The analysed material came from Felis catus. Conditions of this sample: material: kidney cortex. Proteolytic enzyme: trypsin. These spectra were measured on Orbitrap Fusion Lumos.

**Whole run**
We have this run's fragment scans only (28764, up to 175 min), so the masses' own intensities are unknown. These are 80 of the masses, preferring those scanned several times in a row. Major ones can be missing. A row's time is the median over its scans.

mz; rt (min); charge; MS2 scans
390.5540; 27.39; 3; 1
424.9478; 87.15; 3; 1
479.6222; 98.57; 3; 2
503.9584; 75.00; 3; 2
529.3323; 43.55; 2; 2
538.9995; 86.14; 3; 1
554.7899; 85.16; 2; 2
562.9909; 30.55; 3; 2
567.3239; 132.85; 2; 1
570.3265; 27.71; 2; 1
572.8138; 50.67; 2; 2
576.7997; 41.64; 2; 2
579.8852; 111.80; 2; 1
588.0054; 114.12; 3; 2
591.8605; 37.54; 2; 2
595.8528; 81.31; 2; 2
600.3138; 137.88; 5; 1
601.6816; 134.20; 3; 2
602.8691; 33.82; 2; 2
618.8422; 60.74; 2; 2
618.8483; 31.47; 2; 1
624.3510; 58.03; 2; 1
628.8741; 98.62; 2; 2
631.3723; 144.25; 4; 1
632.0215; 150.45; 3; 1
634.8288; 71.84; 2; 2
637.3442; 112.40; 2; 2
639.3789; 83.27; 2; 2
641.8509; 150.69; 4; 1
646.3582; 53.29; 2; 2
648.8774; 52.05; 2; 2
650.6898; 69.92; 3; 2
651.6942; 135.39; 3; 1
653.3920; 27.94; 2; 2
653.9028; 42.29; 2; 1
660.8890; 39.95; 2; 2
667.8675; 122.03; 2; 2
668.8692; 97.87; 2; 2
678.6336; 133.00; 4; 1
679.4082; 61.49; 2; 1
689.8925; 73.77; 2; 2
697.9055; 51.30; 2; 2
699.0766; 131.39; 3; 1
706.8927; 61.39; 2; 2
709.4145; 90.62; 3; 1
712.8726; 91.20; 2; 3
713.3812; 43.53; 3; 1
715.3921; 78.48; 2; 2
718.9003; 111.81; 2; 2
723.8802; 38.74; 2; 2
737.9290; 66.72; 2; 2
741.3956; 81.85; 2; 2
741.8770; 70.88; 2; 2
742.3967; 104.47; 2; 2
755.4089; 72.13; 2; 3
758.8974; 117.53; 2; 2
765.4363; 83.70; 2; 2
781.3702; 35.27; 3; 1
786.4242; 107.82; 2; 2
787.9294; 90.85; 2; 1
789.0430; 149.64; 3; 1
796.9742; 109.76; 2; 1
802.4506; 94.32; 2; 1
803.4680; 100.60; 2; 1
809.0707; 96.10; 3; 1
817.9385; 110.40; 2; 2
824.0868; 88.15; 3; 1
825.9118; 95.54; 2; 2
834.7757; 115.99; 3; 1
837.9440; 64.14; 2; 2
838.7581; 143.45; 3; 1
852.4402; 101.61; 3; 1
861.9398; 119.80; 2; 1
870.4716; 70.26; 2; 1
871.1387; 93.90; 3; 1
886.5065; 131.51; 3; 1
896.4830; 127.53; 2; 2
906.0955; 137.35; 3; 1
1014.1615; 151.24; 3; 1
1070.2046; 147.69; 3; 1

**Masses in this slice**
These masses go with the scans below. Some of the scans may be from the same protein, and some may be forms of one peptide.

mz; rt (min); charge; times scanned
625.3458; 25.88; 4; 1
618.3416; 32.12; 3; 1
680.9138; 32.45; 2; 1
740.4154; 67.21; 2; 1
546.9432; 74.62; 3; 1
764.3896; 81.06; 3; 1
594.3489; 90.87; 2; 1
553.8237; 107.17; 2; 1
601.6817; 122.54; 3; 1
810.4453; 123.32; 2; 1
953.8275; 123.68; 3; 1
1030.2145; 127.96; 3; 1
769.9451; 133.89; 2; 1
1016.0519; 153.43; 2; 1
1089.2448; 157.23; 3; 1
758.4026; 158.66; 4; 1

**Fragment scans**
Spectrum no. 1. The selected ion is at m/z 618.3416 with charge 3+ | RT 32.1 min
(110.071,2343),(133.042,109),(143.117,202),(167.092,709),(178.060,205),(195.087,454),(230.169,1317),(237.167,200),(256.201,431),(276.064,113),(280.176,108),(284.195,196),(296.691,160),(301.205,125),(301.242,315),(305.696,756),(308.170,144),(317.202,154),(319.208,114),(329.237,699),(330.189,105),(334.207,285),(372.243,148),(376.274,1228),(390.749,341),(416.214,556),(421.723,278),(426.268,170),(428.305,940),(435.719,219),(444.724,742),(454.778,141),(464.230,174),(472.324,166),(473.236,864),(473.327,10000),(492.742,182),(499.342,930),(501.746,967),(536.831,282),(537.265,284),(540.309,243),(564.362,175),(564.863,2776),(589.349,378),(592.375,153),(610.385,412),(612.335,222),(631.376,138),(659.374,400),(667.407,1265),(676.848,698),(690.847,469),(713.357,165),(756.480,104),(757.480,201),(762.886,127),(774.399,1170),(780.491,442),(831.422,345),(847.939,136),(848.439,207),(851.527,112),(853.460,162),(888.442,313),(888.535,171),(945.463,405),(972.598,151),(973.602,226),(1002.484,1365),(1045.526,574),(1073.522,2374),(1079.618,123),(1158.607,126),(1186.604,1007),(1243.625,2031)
Peptide matches:
- (+229.16)-VVAC(+57.02)DGGGGALGHPK(+229.16): 99%
Matched peaks: imm. H (110.071) | imm. C(cam) (133.042) | int GH-CO (167.092) | int GH (195.087) | tag ion (230.169) | y2++ (237.167) | int C(+57.02)D (276.064) | a1 (301.242) | y3++ (305.696) | int LGH (308.170) | b1 (329.237) | y4++ (334.207) | y1 (376.274) | y5++ (390.749) | y6++ (426.268) | b2 (428.305) | y7++ (454.778) | y2 (473.327) | b3 (499.342) | y10++ (540.309) | y3-H2O (592.375) | y3 (610.385) | precursor-H2O+++ (612.335) | a4 (631.376) | b4 (659.374) | y4 (667.407) | b13++ (690.847) | y13++ (713.357) | y14++ (762.886) | b5 (774.399) | y5 (780.491) | b6 (831.422) | y6 (851.527) | b7 (888.442) | b8 (945.463) | b9 (1002.484) | a10 (1045.526) | b10 (1073.522) | y10 (1079.618) | a11 (1158.607) | b11 (1186.604) | b12 (1243.625)

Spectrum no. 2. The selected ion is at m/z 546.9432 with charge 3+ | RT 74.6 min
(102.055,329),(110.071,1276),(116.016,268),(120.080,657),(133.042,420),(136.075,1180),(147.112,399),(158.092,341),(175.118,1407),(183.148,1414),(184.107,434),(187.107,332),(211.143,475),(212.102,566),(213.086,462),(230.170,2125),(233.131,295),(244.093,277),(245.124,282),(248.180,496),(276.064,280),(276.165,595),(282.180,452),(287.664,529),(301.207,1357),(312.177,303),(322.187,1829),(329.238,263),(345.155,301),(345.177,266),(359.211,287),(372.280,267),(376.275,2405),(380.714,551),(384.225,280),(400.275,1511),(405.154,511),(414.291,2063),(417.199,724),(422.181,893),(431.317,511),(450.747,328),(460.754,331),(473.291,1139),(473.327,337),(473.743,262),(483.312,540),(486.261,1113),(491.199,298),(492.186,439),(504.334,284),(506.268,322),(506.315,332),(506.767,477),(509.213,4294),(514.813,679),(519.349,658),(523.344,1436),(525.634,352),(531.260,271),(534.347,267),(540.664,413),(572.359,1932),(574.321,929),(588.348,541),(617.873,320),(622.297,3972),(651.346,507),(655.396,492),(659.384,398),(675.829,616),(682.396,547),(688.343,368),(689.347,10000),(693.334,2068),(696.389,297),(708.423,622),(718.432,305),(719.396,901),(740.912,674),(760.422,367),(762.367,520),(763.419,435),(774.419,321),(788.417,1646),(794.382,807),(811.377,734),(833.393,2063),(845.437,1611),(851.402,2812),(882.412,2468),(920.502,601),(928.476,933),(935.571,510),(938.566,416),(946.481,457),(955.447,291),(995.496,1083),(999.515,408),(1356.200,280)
Peptide matches:
- (+229.16)-ALC(+57.02)DVGTAISC(+57.02)SR: 99%
Matched peaks: imm. C(cam) (133.042) | y1-NH3 (158.092) | y1 (175.118) | tag ion (230.170) | y2-NH3 (245.124) | int C(+57.02)D (276.064) | b1 (301.207) | y3-NH3 (405.154) | b2 (414.291) | y8-H2O++ (417.199) | y3 (422.181) | y4-H2O (491.199) | y4-NH3 (492.186) | y4 (509.213) | b3 (574.321) | y5 (622.297) | b4 (689.347) | y6 (693.334) | a5 (760.422) | b5 (788.417) | y7 (794.382) | y8-H2O (833.393) | b6 (845.437) | y8 (851.402) | b7-H2O (928.476) | b7 (946.481) | b8-H2O (999.515)

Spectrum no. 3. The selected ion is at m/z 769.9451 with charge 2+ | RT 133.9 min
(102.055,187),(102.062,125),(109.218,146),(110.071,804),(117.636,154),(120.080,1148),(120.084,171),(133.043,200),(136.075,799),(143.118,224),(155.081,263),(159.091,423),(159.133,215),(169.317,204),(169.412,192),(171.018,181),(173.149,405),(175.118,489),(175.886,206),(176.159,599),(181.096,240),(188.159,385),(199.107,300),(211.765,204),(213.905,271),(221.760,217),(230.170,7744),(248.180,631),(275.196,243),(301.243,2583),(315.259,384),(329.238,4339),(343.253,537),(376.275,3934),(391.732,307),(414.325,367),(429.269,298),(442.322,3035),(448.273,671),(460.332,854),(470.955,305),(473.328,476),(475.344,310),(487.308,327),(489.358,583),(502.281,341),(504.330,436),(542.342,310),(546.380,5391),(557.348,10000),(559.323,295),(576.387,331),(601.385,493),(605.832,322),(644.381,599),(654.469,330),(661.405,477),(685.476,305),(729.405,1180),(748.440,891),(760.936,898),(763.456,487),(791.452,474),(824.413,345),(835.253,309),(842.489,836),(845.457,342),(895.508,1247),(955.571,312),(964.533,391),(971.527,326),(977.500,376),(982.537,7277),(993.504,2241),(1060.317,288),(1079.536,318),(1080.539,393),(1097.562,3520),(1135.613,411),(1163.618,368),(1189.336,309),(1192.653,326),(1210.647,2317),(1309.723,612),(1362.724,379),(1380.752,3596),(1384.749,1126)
Peptide matches: none found

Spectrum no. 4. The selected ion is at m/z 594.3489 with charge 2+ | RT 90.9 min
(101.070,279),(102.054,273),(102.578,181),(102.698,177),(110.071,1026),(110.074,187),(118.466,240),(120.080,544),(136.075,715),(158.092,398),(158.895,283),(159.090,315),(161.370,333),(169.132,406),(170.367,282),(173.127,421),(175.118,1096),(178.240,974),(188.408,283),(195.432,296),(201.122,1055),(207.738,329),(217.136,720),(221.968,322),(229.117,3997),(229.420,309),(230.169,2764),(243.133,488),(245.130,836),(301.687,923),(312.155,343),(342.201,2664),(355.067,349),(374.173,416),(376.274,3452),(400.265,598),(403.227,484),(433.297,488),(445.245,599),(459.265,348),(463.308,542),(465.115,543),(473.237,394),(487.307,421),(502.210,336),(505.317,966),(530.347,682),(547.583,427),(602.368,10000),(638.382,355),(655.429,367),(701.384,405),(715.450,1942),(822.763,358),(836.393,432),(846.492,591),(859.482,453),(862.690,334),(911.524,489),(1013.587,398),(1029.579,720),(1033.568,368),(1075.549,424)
Peptide matches:
- VELMLPEK(+229.16): 99%
Matched peaks: imm. E (102.054) | a2 (201.122) | int LM-CO (217.136) | b2 (229.117) | tag ion (230.169) | int EL (243.133) | int LM (245.130) | b3 (342.201) | int ELM (374.173) | y1 (376.274) | a4 (445.245) | b4 (473.237) | y2-H2O (487.307) | y2 (505.317) | y3 (602.368) | y4 (715.450) | y5 (846.492)

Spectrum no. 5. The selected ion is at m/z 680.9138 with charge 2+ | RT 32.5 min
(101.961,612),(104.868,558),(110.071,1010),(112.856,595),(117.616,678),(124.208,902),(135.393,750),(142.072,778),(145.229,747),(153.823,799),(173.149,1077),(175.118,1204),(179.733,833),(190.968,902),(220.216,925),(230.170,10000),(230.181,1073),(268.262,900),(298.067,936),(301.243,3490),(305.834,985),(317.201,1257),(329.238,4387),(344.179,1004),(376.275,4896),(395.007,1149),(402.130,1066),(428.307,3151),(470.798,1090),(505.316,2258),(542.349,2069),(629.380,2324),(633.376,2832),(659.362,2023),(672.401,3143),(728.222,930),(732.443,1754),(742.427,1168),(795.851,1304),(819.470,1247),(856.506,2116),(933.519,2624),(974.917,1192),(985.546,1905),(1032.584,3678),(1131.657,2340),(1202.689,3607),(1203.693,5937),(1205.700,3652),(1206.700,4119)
Peptide matches:
- (+229.16)-VVNSVQEK(+229.16): 99%
Matched peaks: tag ion (230.170) | a1 (301.243) | b1 (329.238) | y1 (376.275) | b2 (428.307) | y2 (505.316) | b3 (542.349) | b4 (629.380) | y3 (633.376) | precursor-NH3++ (672.401) | y4 (732.443) | y5 (819.470) | b6 (856.506) | y6 (933.519) | b7 (985.546) | y7 (1032.584)

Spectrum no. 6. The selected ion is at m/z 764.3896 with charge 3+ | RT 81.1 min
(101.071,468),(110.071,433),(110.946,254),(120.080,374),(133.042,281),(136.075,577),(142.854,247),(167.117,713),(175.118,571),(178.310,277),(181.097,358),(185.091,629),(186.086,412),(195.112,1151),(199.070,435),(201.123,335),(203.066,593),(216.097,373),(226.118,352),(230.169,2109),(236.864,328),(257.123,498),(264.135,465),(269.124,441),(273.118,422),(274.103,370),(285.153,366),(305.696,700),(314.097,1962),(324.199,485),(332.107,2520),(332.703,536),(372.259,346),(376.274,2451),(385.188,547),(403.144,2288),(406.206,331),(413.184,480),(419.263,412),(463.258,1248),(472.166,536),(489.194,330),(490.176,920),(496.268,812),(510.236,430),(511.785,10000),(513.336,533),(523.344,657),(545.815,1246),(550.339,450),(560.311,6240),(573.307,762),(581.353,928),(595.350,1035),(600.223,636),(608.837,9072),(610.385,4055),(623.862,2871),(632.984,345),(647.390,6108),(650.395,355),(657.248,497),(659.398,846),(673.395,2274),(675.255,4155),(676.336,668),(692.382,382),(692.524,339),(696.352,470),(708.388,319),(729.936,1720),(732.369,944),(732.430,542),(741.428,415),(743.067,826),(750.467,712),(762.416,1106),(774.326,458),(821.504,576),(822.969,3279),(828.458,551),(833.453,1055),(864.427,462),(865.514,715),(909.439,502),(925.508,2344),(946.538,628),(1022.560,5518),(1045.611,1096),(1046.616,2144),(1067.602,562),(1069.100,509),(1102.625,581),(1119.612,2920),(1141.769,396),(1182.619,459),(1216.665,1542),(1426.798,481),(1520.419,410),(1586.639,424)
Peptide matches:
- (+42.01)-SSDASQGVVTTPPPPSMPHK(+229.16): 99%
Matched peaks: imm. Q (101.071) | imm. H (110.071) | int PP-CO (167.117) | int PS (185.091) | int QG (186.086) | int PP (195.112) | b2-H2O (199.070) | int VT (201.123) | int SD (203.066) | int SQ (216.097) | tag ion (230.169) | int SQG (273.118) | int SDA (274.103) | int QGV (285.153) | y3++ (305.696) | b3-H2O (314.097) | b3 (332.107) | y1 (376.274) | b4 (403.144) | int PPSM (413.184) | y6++ (463.258) | b5-H2O (472.166) | b5 (490.176) | int PPPSM (510.236) | y7++ (511.785) | y2 (513.336) | y8++ (560.311) | b6-H2O (600.223) | y9++ (608.837) | y3 (610.385) | b7-H2O (657.248) | b7 (675.255) | y4 (741.428) | b8 (774.326) | y5 (828.458) | y6 (925.508) | y7 (1022.560) | y8 (1119.612) | y9 (1216.665)
Further peaks fit a co-eluting peptide: (+229.16)-DYK(+229.16)PQVGVIADPSSK(+229.16) (3+, m/z 764.45): y3 (550.339) | y4 (647.390) | y5 (762.416) | y6 (833.453) | b3 (865.514) | y7 (946.538) | y8 (1045.611) | y9 (1102.625) | y12 (1426.798)

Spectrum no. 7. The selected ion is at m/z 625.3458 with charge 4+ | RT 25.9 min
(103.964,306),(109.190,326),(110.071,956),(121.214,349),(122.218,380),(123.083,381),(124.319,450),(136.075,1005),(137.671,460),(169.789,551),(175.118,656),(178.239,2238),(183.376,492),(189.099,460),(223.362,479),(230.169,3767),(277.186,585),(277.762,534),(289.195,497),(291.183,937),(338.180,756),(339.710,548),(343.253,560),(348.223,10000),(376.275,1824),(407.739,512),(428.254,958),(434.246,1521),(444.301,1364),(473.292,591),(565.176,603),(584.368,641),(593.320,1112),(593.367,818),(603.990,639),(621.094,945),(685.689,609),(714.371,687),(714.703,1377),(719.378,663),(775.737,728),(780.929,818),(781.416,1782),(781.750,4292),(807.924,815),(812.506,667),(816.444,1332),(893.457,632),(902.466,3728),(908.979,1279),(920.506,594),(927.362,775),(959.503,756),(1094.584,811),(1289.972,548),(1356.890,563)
Peptide matches:
- (+229.16)-ITHTGQAYDDK(+229.16)DYRK(+229.16): 99%
Matched peaks: imm. H (110.071) | imm. Y (136.075) | tag ion (230.169) | b3++ (291.183) | y3-NH3++ (339.710) | b1 (343.253) | y3++ (348.223) | y1 (376.275) | y6+++ (428.254) | b6++ (434.246) | b2 (444.301) | int DK(+229.16) (473.292) | y5++ (584.368) | precursor-NH3++++ (621.094) | y13+++ (685.689) | y14+++ (719.378) | y8++ (780.929) | y9-NH3++ (807.924) | y9++ (816.444) | b12-H2O++ (893.457) | b12++ (902.466) | y11++ (908.979) | b7-H2O (920.506) | y12++ (959.503)

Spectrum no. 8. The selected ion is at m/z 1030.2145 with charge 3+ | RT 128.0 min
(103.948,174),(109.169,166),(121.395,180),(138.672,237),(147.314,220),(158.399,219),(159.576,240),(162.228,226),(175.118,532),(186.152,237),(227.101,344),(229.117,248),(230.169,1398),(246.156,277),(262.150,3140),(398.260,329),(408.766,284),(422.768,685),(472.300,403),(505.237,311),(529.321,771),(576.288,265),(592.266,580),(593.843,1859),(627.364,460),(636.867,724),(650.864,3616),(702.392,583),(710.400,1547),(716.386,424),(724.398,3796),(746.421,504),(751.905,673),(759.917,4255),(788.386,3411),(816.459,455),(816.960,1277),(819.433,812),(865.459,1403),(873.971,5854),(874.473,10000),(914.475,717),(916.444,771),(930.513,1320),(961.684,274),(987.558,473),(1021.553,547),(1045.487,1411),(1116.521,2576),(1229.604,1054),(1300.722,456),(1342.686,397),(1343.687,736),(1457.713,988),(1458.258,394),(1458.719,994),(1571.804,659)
Peptide matches:
- (+229.16)-QK(+229.16)EVNENFAIDLIAEQPVSGADSR: 99%
Matched peaks: y1 (175.118) | int EV (229.117) | tag ion (230.169) | y2 (262.150) | b3++ (422.768) | b4++ (472.300) | y5 (505.237) | b5++ (529.321) | y6 (592.266) | b6++ (593.843) | b7++ (650.864) | b8++ (724.398) | b9++ (759.917) | y8 (788.386) | b10++ (816.459) | b11-NH3++ (865.459) | b11++ (873.971) | b11++ 13C (874.473) | y9 (916.444) | b12++ (930.513) | y10 (1045.487) | y11 (1116.521) | y12 (1229.604) | b7 (1300.722) | y13 (1342.686) | y14 (1457.713) | y14 13C (1458.719)

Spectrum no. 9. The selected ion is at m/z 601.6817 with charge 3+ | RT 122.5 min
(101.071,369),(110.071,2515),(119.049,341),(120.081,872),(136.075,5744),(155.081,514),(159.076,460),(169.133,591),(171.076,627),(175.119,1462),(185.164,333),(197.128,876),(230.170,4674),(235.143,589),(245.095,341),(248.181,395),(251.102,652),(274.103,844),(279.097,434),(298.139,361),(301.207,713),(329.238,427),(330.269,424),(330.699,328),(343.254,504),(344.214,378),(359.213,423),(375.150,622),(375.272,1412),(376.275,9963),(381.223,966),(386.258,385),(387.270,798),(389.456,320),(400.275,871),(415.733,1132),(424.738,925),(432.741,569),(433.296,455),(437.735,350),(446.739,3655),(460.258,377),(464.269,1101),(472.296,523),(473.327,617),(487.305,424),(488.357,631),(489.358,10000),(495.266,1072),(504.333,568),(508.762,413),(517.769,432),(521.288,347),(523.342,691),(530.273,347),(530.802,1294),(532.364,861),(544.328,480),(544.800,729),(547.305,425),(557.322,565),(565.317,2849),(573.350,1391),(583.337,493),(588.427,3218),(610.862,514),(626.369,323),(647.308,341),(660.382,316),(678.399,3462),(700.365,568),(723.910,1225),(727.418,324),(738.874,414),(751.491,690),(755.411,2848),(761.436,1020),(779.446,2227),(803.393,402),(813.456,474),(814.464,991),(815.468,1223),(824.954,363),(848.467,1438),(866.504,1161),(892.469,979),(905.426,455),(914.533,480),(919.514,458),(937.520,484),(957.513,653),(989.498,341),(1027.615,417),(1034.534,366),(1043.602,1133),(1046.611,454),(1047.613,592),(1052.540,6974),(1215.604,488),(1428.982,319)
Peptide matches:
- (+229.16)-AYTLTSADYVLK(+229.16): 99%
Matched peaks: imm. Y (136.075) | int SA (159.076) | tag ion (230.170) | int DY-CO (251.102) | int SAD (274.103) | int DY (279.097) | b1 (301.207) | int TSAD (375.150) | y1 (376.275) | b2 (464.269) | y2 (489.358) | b3-H2O (547.305) | b3 (565.317) | y3 (588.427) | y9-H2O++ (610.862) | b4 (678.399) | y4 (751.491) | b5-H2O (761.436) | b5 (779.446) | b6-H2O (848.467) | b7-H2O (919.514) | b7 (937.520) | b8-H2O (1034.534) | b8 (1052.540) | b9 (1215.604)

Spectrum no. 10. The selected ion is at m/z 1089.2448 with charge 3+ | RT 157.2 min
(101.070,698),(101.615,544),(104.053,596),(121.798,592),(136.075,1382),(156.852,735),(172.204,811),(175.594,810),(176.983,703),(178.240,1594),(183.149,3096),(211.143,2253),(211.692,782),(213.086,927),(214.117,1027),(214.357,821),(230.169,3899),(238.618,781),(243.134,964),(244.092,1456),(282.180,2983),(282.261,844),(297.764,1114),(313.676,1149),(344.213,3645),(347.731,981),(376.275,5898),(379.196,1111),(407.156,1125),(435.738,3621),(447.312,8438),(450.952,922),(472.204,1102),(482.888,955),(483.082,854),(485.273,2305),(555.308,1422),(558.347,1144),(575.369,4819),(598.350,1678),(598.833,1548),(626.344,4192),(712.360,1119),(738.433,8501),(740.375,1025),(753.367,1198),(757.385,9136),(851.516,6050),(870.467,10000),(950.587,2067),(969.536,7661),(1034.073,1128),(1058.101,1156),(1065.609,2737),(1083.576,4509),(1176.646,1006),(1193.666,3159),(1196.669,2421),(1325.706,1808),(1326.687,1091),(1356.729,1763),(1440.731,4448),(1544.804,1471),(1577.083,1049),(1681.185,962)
Peptide matches:
- (+229.16)-NPNAMLVNLEDPLASTYQDVLYQAK(+229.16): 99%
Matched peaks: imm. Q (101.070) | imm. M (104.053) | imm. Y (136.075) | int PL-CO (183.149) | int PL (211.143) | int DP (213.086) | int VN (214.117) | tag ion (230.169) | int LE (243.134) | int QD (244.092) | int PLA (282.180) | b1 (344.213) | y1 (376.275) | int YQD (407.156) | y2 (447.312) | int NLED (472.204) | b3 (555.308) | y3-NH3 (558.347) | y3 (575.369) | a4 (598.350) | b4 (626.344) | y4 (738.433) | b5 (757.385) | y5 (851.516) | b6 (870.467) | y6 (950.587) | b7 (969.536) | y7 (1065.609) | b8 (1083.576) | y8-NH3 (1176.646) | y8 (1193.666) | b9 (1196.669) | b10 (1325.706) | y9 (1356.729) | b11 (1440.731) | y11 (1544.804)

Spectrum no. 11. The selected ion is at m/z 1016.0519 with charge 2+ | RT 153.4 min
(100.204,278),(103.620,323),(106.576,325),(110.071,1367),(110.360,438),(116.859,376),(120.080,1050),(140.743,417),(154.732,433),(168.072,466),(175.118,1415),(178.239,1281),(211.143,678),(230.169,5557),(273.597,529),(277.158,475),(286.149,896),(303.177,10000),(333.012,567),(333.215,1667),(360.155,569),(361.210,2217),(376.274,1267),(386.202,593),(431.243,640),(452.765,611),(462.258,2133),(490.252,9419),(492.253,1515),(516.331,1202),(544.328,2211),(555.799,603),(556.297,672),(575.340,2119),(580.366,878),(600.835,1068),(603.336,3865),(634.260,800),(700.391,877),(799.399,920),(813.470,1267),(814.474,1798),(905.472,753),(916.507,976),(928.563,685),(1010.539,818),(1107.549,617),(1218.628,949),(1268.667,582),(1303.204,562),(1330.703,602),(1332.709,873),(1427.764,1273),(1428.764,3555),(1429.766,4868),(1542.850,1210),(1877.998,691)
Peptide matches:
- (+229.16)-MELPIISNAMLIGDQR via the M+1 peak: 85%
- something unlisted: 15%
Matched peaks: y1 (175.118) | int LP (211.143) | tag ion (230.169) | y2-NH3 (286.149) | y2 (303.177) | a1 (333.215) | b1 (361.210) | int ISNA (386.202) | a2 (462.258) | b2 (490.252) | a3 (575.340) | b3 (603.336) | b4 (700.391) | b5 (813.470) | b5 13C (814.474) | y12 (1330.703) | y13 (1427.764) | y13 13C (1428.764) | y13 13C2 (1429.766)

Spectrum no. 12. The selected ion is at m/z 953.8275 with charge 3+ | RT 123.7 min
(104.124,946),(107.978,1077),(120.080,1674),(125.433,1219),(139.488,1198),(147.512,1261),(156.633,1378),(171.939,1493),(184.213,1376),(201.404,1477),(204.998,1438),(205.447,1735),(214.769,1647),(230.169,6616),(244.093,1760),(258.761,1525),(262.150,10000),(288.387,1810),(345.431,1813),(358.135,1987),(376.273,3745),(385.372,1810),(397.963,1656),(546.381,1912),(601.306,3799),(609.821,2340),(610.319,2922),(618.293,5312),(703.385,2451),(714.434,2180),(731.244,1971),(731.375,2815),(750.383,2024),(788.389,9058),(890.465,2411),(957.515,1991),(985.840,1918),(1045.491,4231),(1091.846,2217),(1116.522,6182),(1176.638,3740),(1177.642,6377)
Compared with scan 8, the neutral mass is about 229.16 Da lighter. Recurring here: scan 8's y2, y8, y10 and y11. Shifted by that mass, divided by the ion's charge: scan 8's b8++ to 609.821.
Peptide matches:
- QK(+229.16)EVNENFAIDLIAEQPVSGADSR: 90%
Matched peaks: imm. F (120.080) | tag ion (230.169) | int GAD (244.093) | y2 (262.150) | int NEN (358.135) | b8-NH3++ (601.306) | b8++ (609.821) | b8++ 13C (610.319) | b4 (714.434) | b11-H2O++ (750.383) | y8 (788.389) | b6 (957.515) | y10 (1045.491) | y11 (1116.522)

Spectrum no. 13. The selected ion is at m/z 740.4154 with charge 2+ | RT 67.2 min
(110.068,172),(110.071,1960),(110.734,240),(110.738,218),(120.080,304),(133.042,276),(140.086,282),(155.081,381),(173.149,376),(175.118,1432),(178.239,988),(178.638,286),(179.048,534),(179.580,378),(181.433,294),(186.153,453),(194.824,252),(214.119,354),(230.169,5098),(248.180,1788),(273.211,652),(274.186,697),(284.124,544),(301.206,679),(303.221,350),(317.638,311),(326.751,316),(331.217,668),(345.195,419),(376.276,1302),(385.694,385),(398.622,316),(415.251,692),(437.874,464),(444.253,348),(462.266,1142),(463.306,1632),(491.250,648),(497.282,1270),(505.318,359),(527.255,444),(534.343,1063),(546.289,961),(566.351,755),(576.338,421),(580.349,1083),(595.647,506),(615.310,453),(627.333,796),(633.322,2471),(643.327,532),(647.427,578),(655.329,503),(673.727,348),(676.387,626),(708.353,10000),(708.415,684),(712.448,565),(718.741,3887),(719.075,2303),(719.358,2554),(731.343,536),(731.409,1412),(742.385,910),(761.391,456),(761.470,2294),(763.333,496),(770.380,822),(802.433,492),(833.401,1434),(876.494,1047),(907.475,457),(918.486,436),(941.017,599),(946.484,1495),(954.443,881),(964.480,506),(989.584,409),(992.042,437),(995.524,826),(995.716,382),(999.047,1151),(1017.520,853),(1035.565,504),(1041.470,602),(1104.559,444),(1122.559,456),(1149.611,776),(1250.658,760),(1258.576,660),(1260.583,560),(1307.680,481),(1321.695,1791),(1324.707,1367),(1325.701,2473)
Peptide matches:
- (+229.16)-TC(+57.02)LDNLASK(+229.16): 99%
Matched peaks: imm. C(cam) (133.042) | tag ion (230.169) | a1 (303.221) | b1 (331.217) | y1 (376.276) | y2 (463.306) | b2 (491.250) | y3 (534.343) | a3 (576.338) | y4 (647.427) | b4 (719.358) | precursor-H2O++ (731.409) | y5 (761.470) | b5 (833.401) | y6 (876.494) | a6 (918.486) | b6 (946.484) | y7 (989.584) | b7 (1017.520) | b8 (1104.559) | y8 (1149.611)

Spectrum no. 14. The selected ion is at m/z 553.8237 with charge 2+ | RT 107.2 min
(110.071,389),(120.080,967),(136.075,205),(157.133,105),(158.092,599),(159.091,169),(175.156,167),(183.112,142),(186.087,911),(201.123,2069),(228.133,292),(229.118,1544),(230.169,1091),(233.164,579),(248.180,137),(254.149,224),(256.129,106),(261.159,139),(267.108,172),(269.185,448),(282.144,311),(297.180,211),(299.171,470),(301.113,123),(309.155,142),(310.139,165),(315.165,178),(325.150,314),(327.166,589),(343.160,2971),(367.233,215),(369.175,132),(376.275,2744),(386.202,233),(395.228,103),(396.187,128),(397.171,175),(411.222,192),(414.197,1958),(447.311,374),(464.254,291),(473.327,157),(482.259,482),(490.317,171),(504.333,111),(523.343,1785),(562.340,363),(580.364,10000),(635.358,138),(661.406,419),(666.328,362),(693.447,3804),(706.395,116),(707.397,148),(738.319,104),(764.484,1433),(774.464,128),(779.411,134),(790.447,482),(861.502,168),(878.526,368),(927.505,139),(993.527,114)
Peptide matches:
- DLNALGFK(+229.16): 99%
Matched peaks: imm. F (120.080) | int NA-CO (158.092) | int NA (186.087) | a2 (201.123) | int LN (228.133) | b2 (229.118) | tag ion (230.169) | int LNA (299.171) | a3 (315.165) | b3-H2O (325.150) | b3 (343.160) | y1 (376.275) | a4 (386.202) | b4-H2O (396.187) | b4-NH3 (397.171) | b4 (414.197) | y2 (523.343) | y3 (580.364) | y4 (693.447) | y5 (764.484) | y6-NH3 (861.502) | y6 (878.526)

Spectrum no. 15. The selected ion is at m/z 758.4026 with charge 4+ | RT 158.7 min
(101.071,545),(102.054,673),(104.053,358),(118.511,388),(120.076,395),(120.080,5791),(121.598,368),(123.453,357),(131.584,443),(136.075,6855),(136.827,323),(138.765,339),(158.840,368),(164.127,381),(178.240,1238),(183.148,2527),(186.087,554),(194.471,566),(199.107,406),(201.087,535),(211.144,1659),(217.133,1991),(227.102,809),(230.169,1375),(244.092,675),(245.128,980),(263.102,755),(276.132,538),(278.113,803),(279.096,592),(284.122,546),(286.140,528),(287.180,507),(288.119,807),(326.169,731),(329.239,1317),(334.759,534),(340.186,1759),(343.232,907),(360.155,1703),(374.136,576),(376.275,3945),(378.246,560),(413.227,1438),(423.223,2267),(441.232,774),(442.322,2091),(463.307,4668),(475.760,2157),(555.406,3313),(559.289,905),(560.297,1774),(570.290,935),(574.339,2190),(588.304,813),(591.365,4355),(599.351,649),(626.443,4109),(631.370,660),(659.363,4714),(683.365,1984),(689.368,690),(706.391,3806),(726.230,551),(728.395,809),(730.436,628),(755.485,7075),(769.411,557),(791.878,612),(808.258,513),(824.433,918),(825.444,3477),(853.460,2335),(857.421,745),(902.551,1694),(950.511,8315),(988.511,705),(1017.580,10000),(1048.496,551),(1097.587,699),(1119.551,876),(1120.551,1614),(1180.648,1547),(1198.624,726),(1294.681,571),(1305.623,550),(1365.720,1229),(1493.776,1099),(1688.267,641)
Peptide matches:
- (+229.16)-VILAEFDYNAQPLETFPFDQSK(+229.16): 99%
Matched peaks: imm. Q (101.071) | imm. E (102.054) | imm. F (120.080) | imm. Y (136.075) | int PL-CO (183.148) | int NA (186.087) | int AE (201.087) | int PL (211.144) | int FP-CO (217.133) | tag ion (230.169) | int DQ (244.092) | int FP (245.128) | int FD (263.102) | int YN (278.113) | int DY (279.096) | y3-H2O++ (287.180) | b1 (329.239) | int PLE (340.186) | int PFD (360.155) | y1 (376.275) | int PLET (441.232) | b2 (442.322) | y2 (463.307) | y6++ (475.760) | b3 (555.406) | y3-NH3 (574.339) | int PLETF (588.304) | y3 (591.365) | b4 (626.443) | y4-NH3 (689.368) | y4 (706.391) | b5 (755.485) | y11++ (769.411) | y12-H2O++ (824.433) | y5 (853.460) | b6 (902.551) | y6 (950.511) | b7 (1017.580) | y7 (1097.587) | b8 (1180.648) | y8 (1198.624) | b9 (1294.681) | b10 (1365.720) | b11 (1493.776)

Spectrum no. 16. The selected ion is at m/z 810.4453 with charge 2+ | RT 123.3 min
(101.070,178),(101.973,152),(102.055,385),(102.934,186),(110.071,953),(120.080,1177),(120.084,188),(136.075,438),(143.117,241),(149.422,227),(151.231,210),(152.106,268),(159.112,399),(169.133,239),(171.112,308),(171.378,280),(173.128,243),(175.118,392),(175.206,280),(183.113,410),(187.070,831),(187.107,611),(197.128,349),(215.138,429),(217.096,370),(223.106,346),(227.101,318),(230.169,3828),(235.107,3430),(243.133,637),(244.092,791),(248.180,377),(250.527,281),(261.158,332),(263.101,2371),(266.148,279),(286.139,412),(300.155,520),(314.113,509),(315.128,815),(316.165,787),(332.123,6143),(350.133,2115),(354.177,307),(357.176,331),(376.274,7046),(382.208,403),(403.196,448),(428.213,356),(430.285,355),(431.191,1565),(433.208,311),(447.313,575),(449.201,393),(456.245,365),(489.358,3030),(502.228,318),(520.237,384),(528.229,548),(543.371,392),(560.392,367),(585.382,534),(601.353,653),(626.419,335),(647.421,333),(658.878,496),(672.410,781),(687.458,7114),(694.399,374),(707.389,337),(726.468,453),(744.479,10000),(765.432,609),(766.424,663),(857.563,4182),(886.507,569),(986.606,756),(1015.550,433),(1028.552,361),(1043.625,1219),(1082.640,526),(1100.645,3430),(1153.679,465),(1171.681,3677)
Peptide matches:
- DFSVAGGELGPTLK(+229.16): 99%
Matched peaks: imm. E (102.055) | imm. F (120.080) | int VA-CO (143.117) | int SV-CO (159.112) | int VA (171.112) | int GE (187.070) | int SV (187.107) | int TL-H2O (197.128) | int TL (215.138) | tag ion (230.169) | a2 (235.107) | int EL (243.133) | int GGE (244.092) | b2 (263.101) | int GEL (300.155) | int AGGE (315.128) | b3-H2O (332.123) | b3 (350.133) | int GGEL (357.176) | y1 (376.274) | b4-H2O (431.191) | b4 (449.201) | y2 (489.358) | b5-H2O (502.228) | b5 (520.237) | y4 (687.458) | y5-H2O (726.468) | y5 (744.479) | y6 (857.563) | y7 (986.606) | y8 (1043.625) | y9-H2O (1082.640) | y9 (1100.645) | y10-H2O (1153.679) | y10 (1171.681)

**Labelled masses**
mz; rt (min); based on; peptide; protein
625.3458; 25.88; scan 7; (+229.16)-ITHTGQAYDDK(+229.16)DYRK(+229.16); NDUFS6
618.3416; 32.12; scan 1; (+229.16)-VVAC(+57.02)DGGGGALGHPK(+229.16); NDUFS6
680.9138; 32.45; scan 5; (+229.16)-VVNSVQEK(+229.16); PHYKPL
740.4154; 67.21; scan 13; (+229.16)-TC(+57.02)LDNLASK(+229.16); IQGAP1
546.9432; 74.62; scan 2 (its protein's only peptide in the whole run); (+229.16)-ALC(+57.02)DVGTAISC(+57.02)SR; VKORC1 (rests on one peptide)
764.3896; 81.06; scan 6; (+42.01)-SSDASQGVVTTPPPPSMPHK(+229.16); ADD3
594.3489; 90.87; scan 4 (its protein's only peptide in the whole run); VELMLPEK(+229.16); MPC2 (rests on one peptide)
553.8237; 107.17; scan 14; DLNALGFK(+229.16); ACSBG1
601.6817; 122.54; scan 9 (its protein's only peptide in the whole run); (+229.16)-AYTLTSADYVLK(+229.16); REN (rests on one peptide)
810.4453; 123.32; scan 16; DFSVAGGELGPTLK(+229.16); ACSBG1
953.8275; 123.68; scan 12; QK(+229.16)EVNENFAIDLIAEQPVSGADSR; NDUFS6
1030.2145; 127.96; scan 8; (+229.16)-QK(+229.16)EVNENFAIDLIAEQPVSGADSR; NDUFS6
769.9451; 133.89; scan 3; not assigned; -
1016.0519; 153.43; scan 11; (+229.16)-MELPIISNAMLIGDQR via the M+1 peak; ACSBG1
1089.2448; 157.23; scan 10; (+229.16)-NPNAMLVNLEDPLASTYQDVLYQAK(+229.16); IQGAP1
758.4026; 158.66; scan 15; (+229.16)-VILAEFDYNAQPLETFPFDQSK(+229.16); CBLIF

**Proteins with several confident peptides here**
- Scans 1, 7, 8 and 12: 3 peptides of NADH dehydrogenase [ubiquinone] iron-sulfur protein 6, mitochondrial (NDUFS6, A0ABI7VNU6). These scans cover residues 39-53 and 60-98 of its 125 residues.
- Scans 10 and 13: 2 peptides of IQ motif containing GTPase activating protein 1 (IQGAP1, A0ABI7Y4J9). These scans cover residues 242-266 and 1533-1541 of its 1657 residues.
- Scans 11, 14 and 16: 3 peptides of Long-chain-fatty-acid--CoA ligase ACSBG1 (ACSBG1, A0ABI7Z3X1). These scans cover residues 186-193, 657-672 and 756-769 of its 792 residues.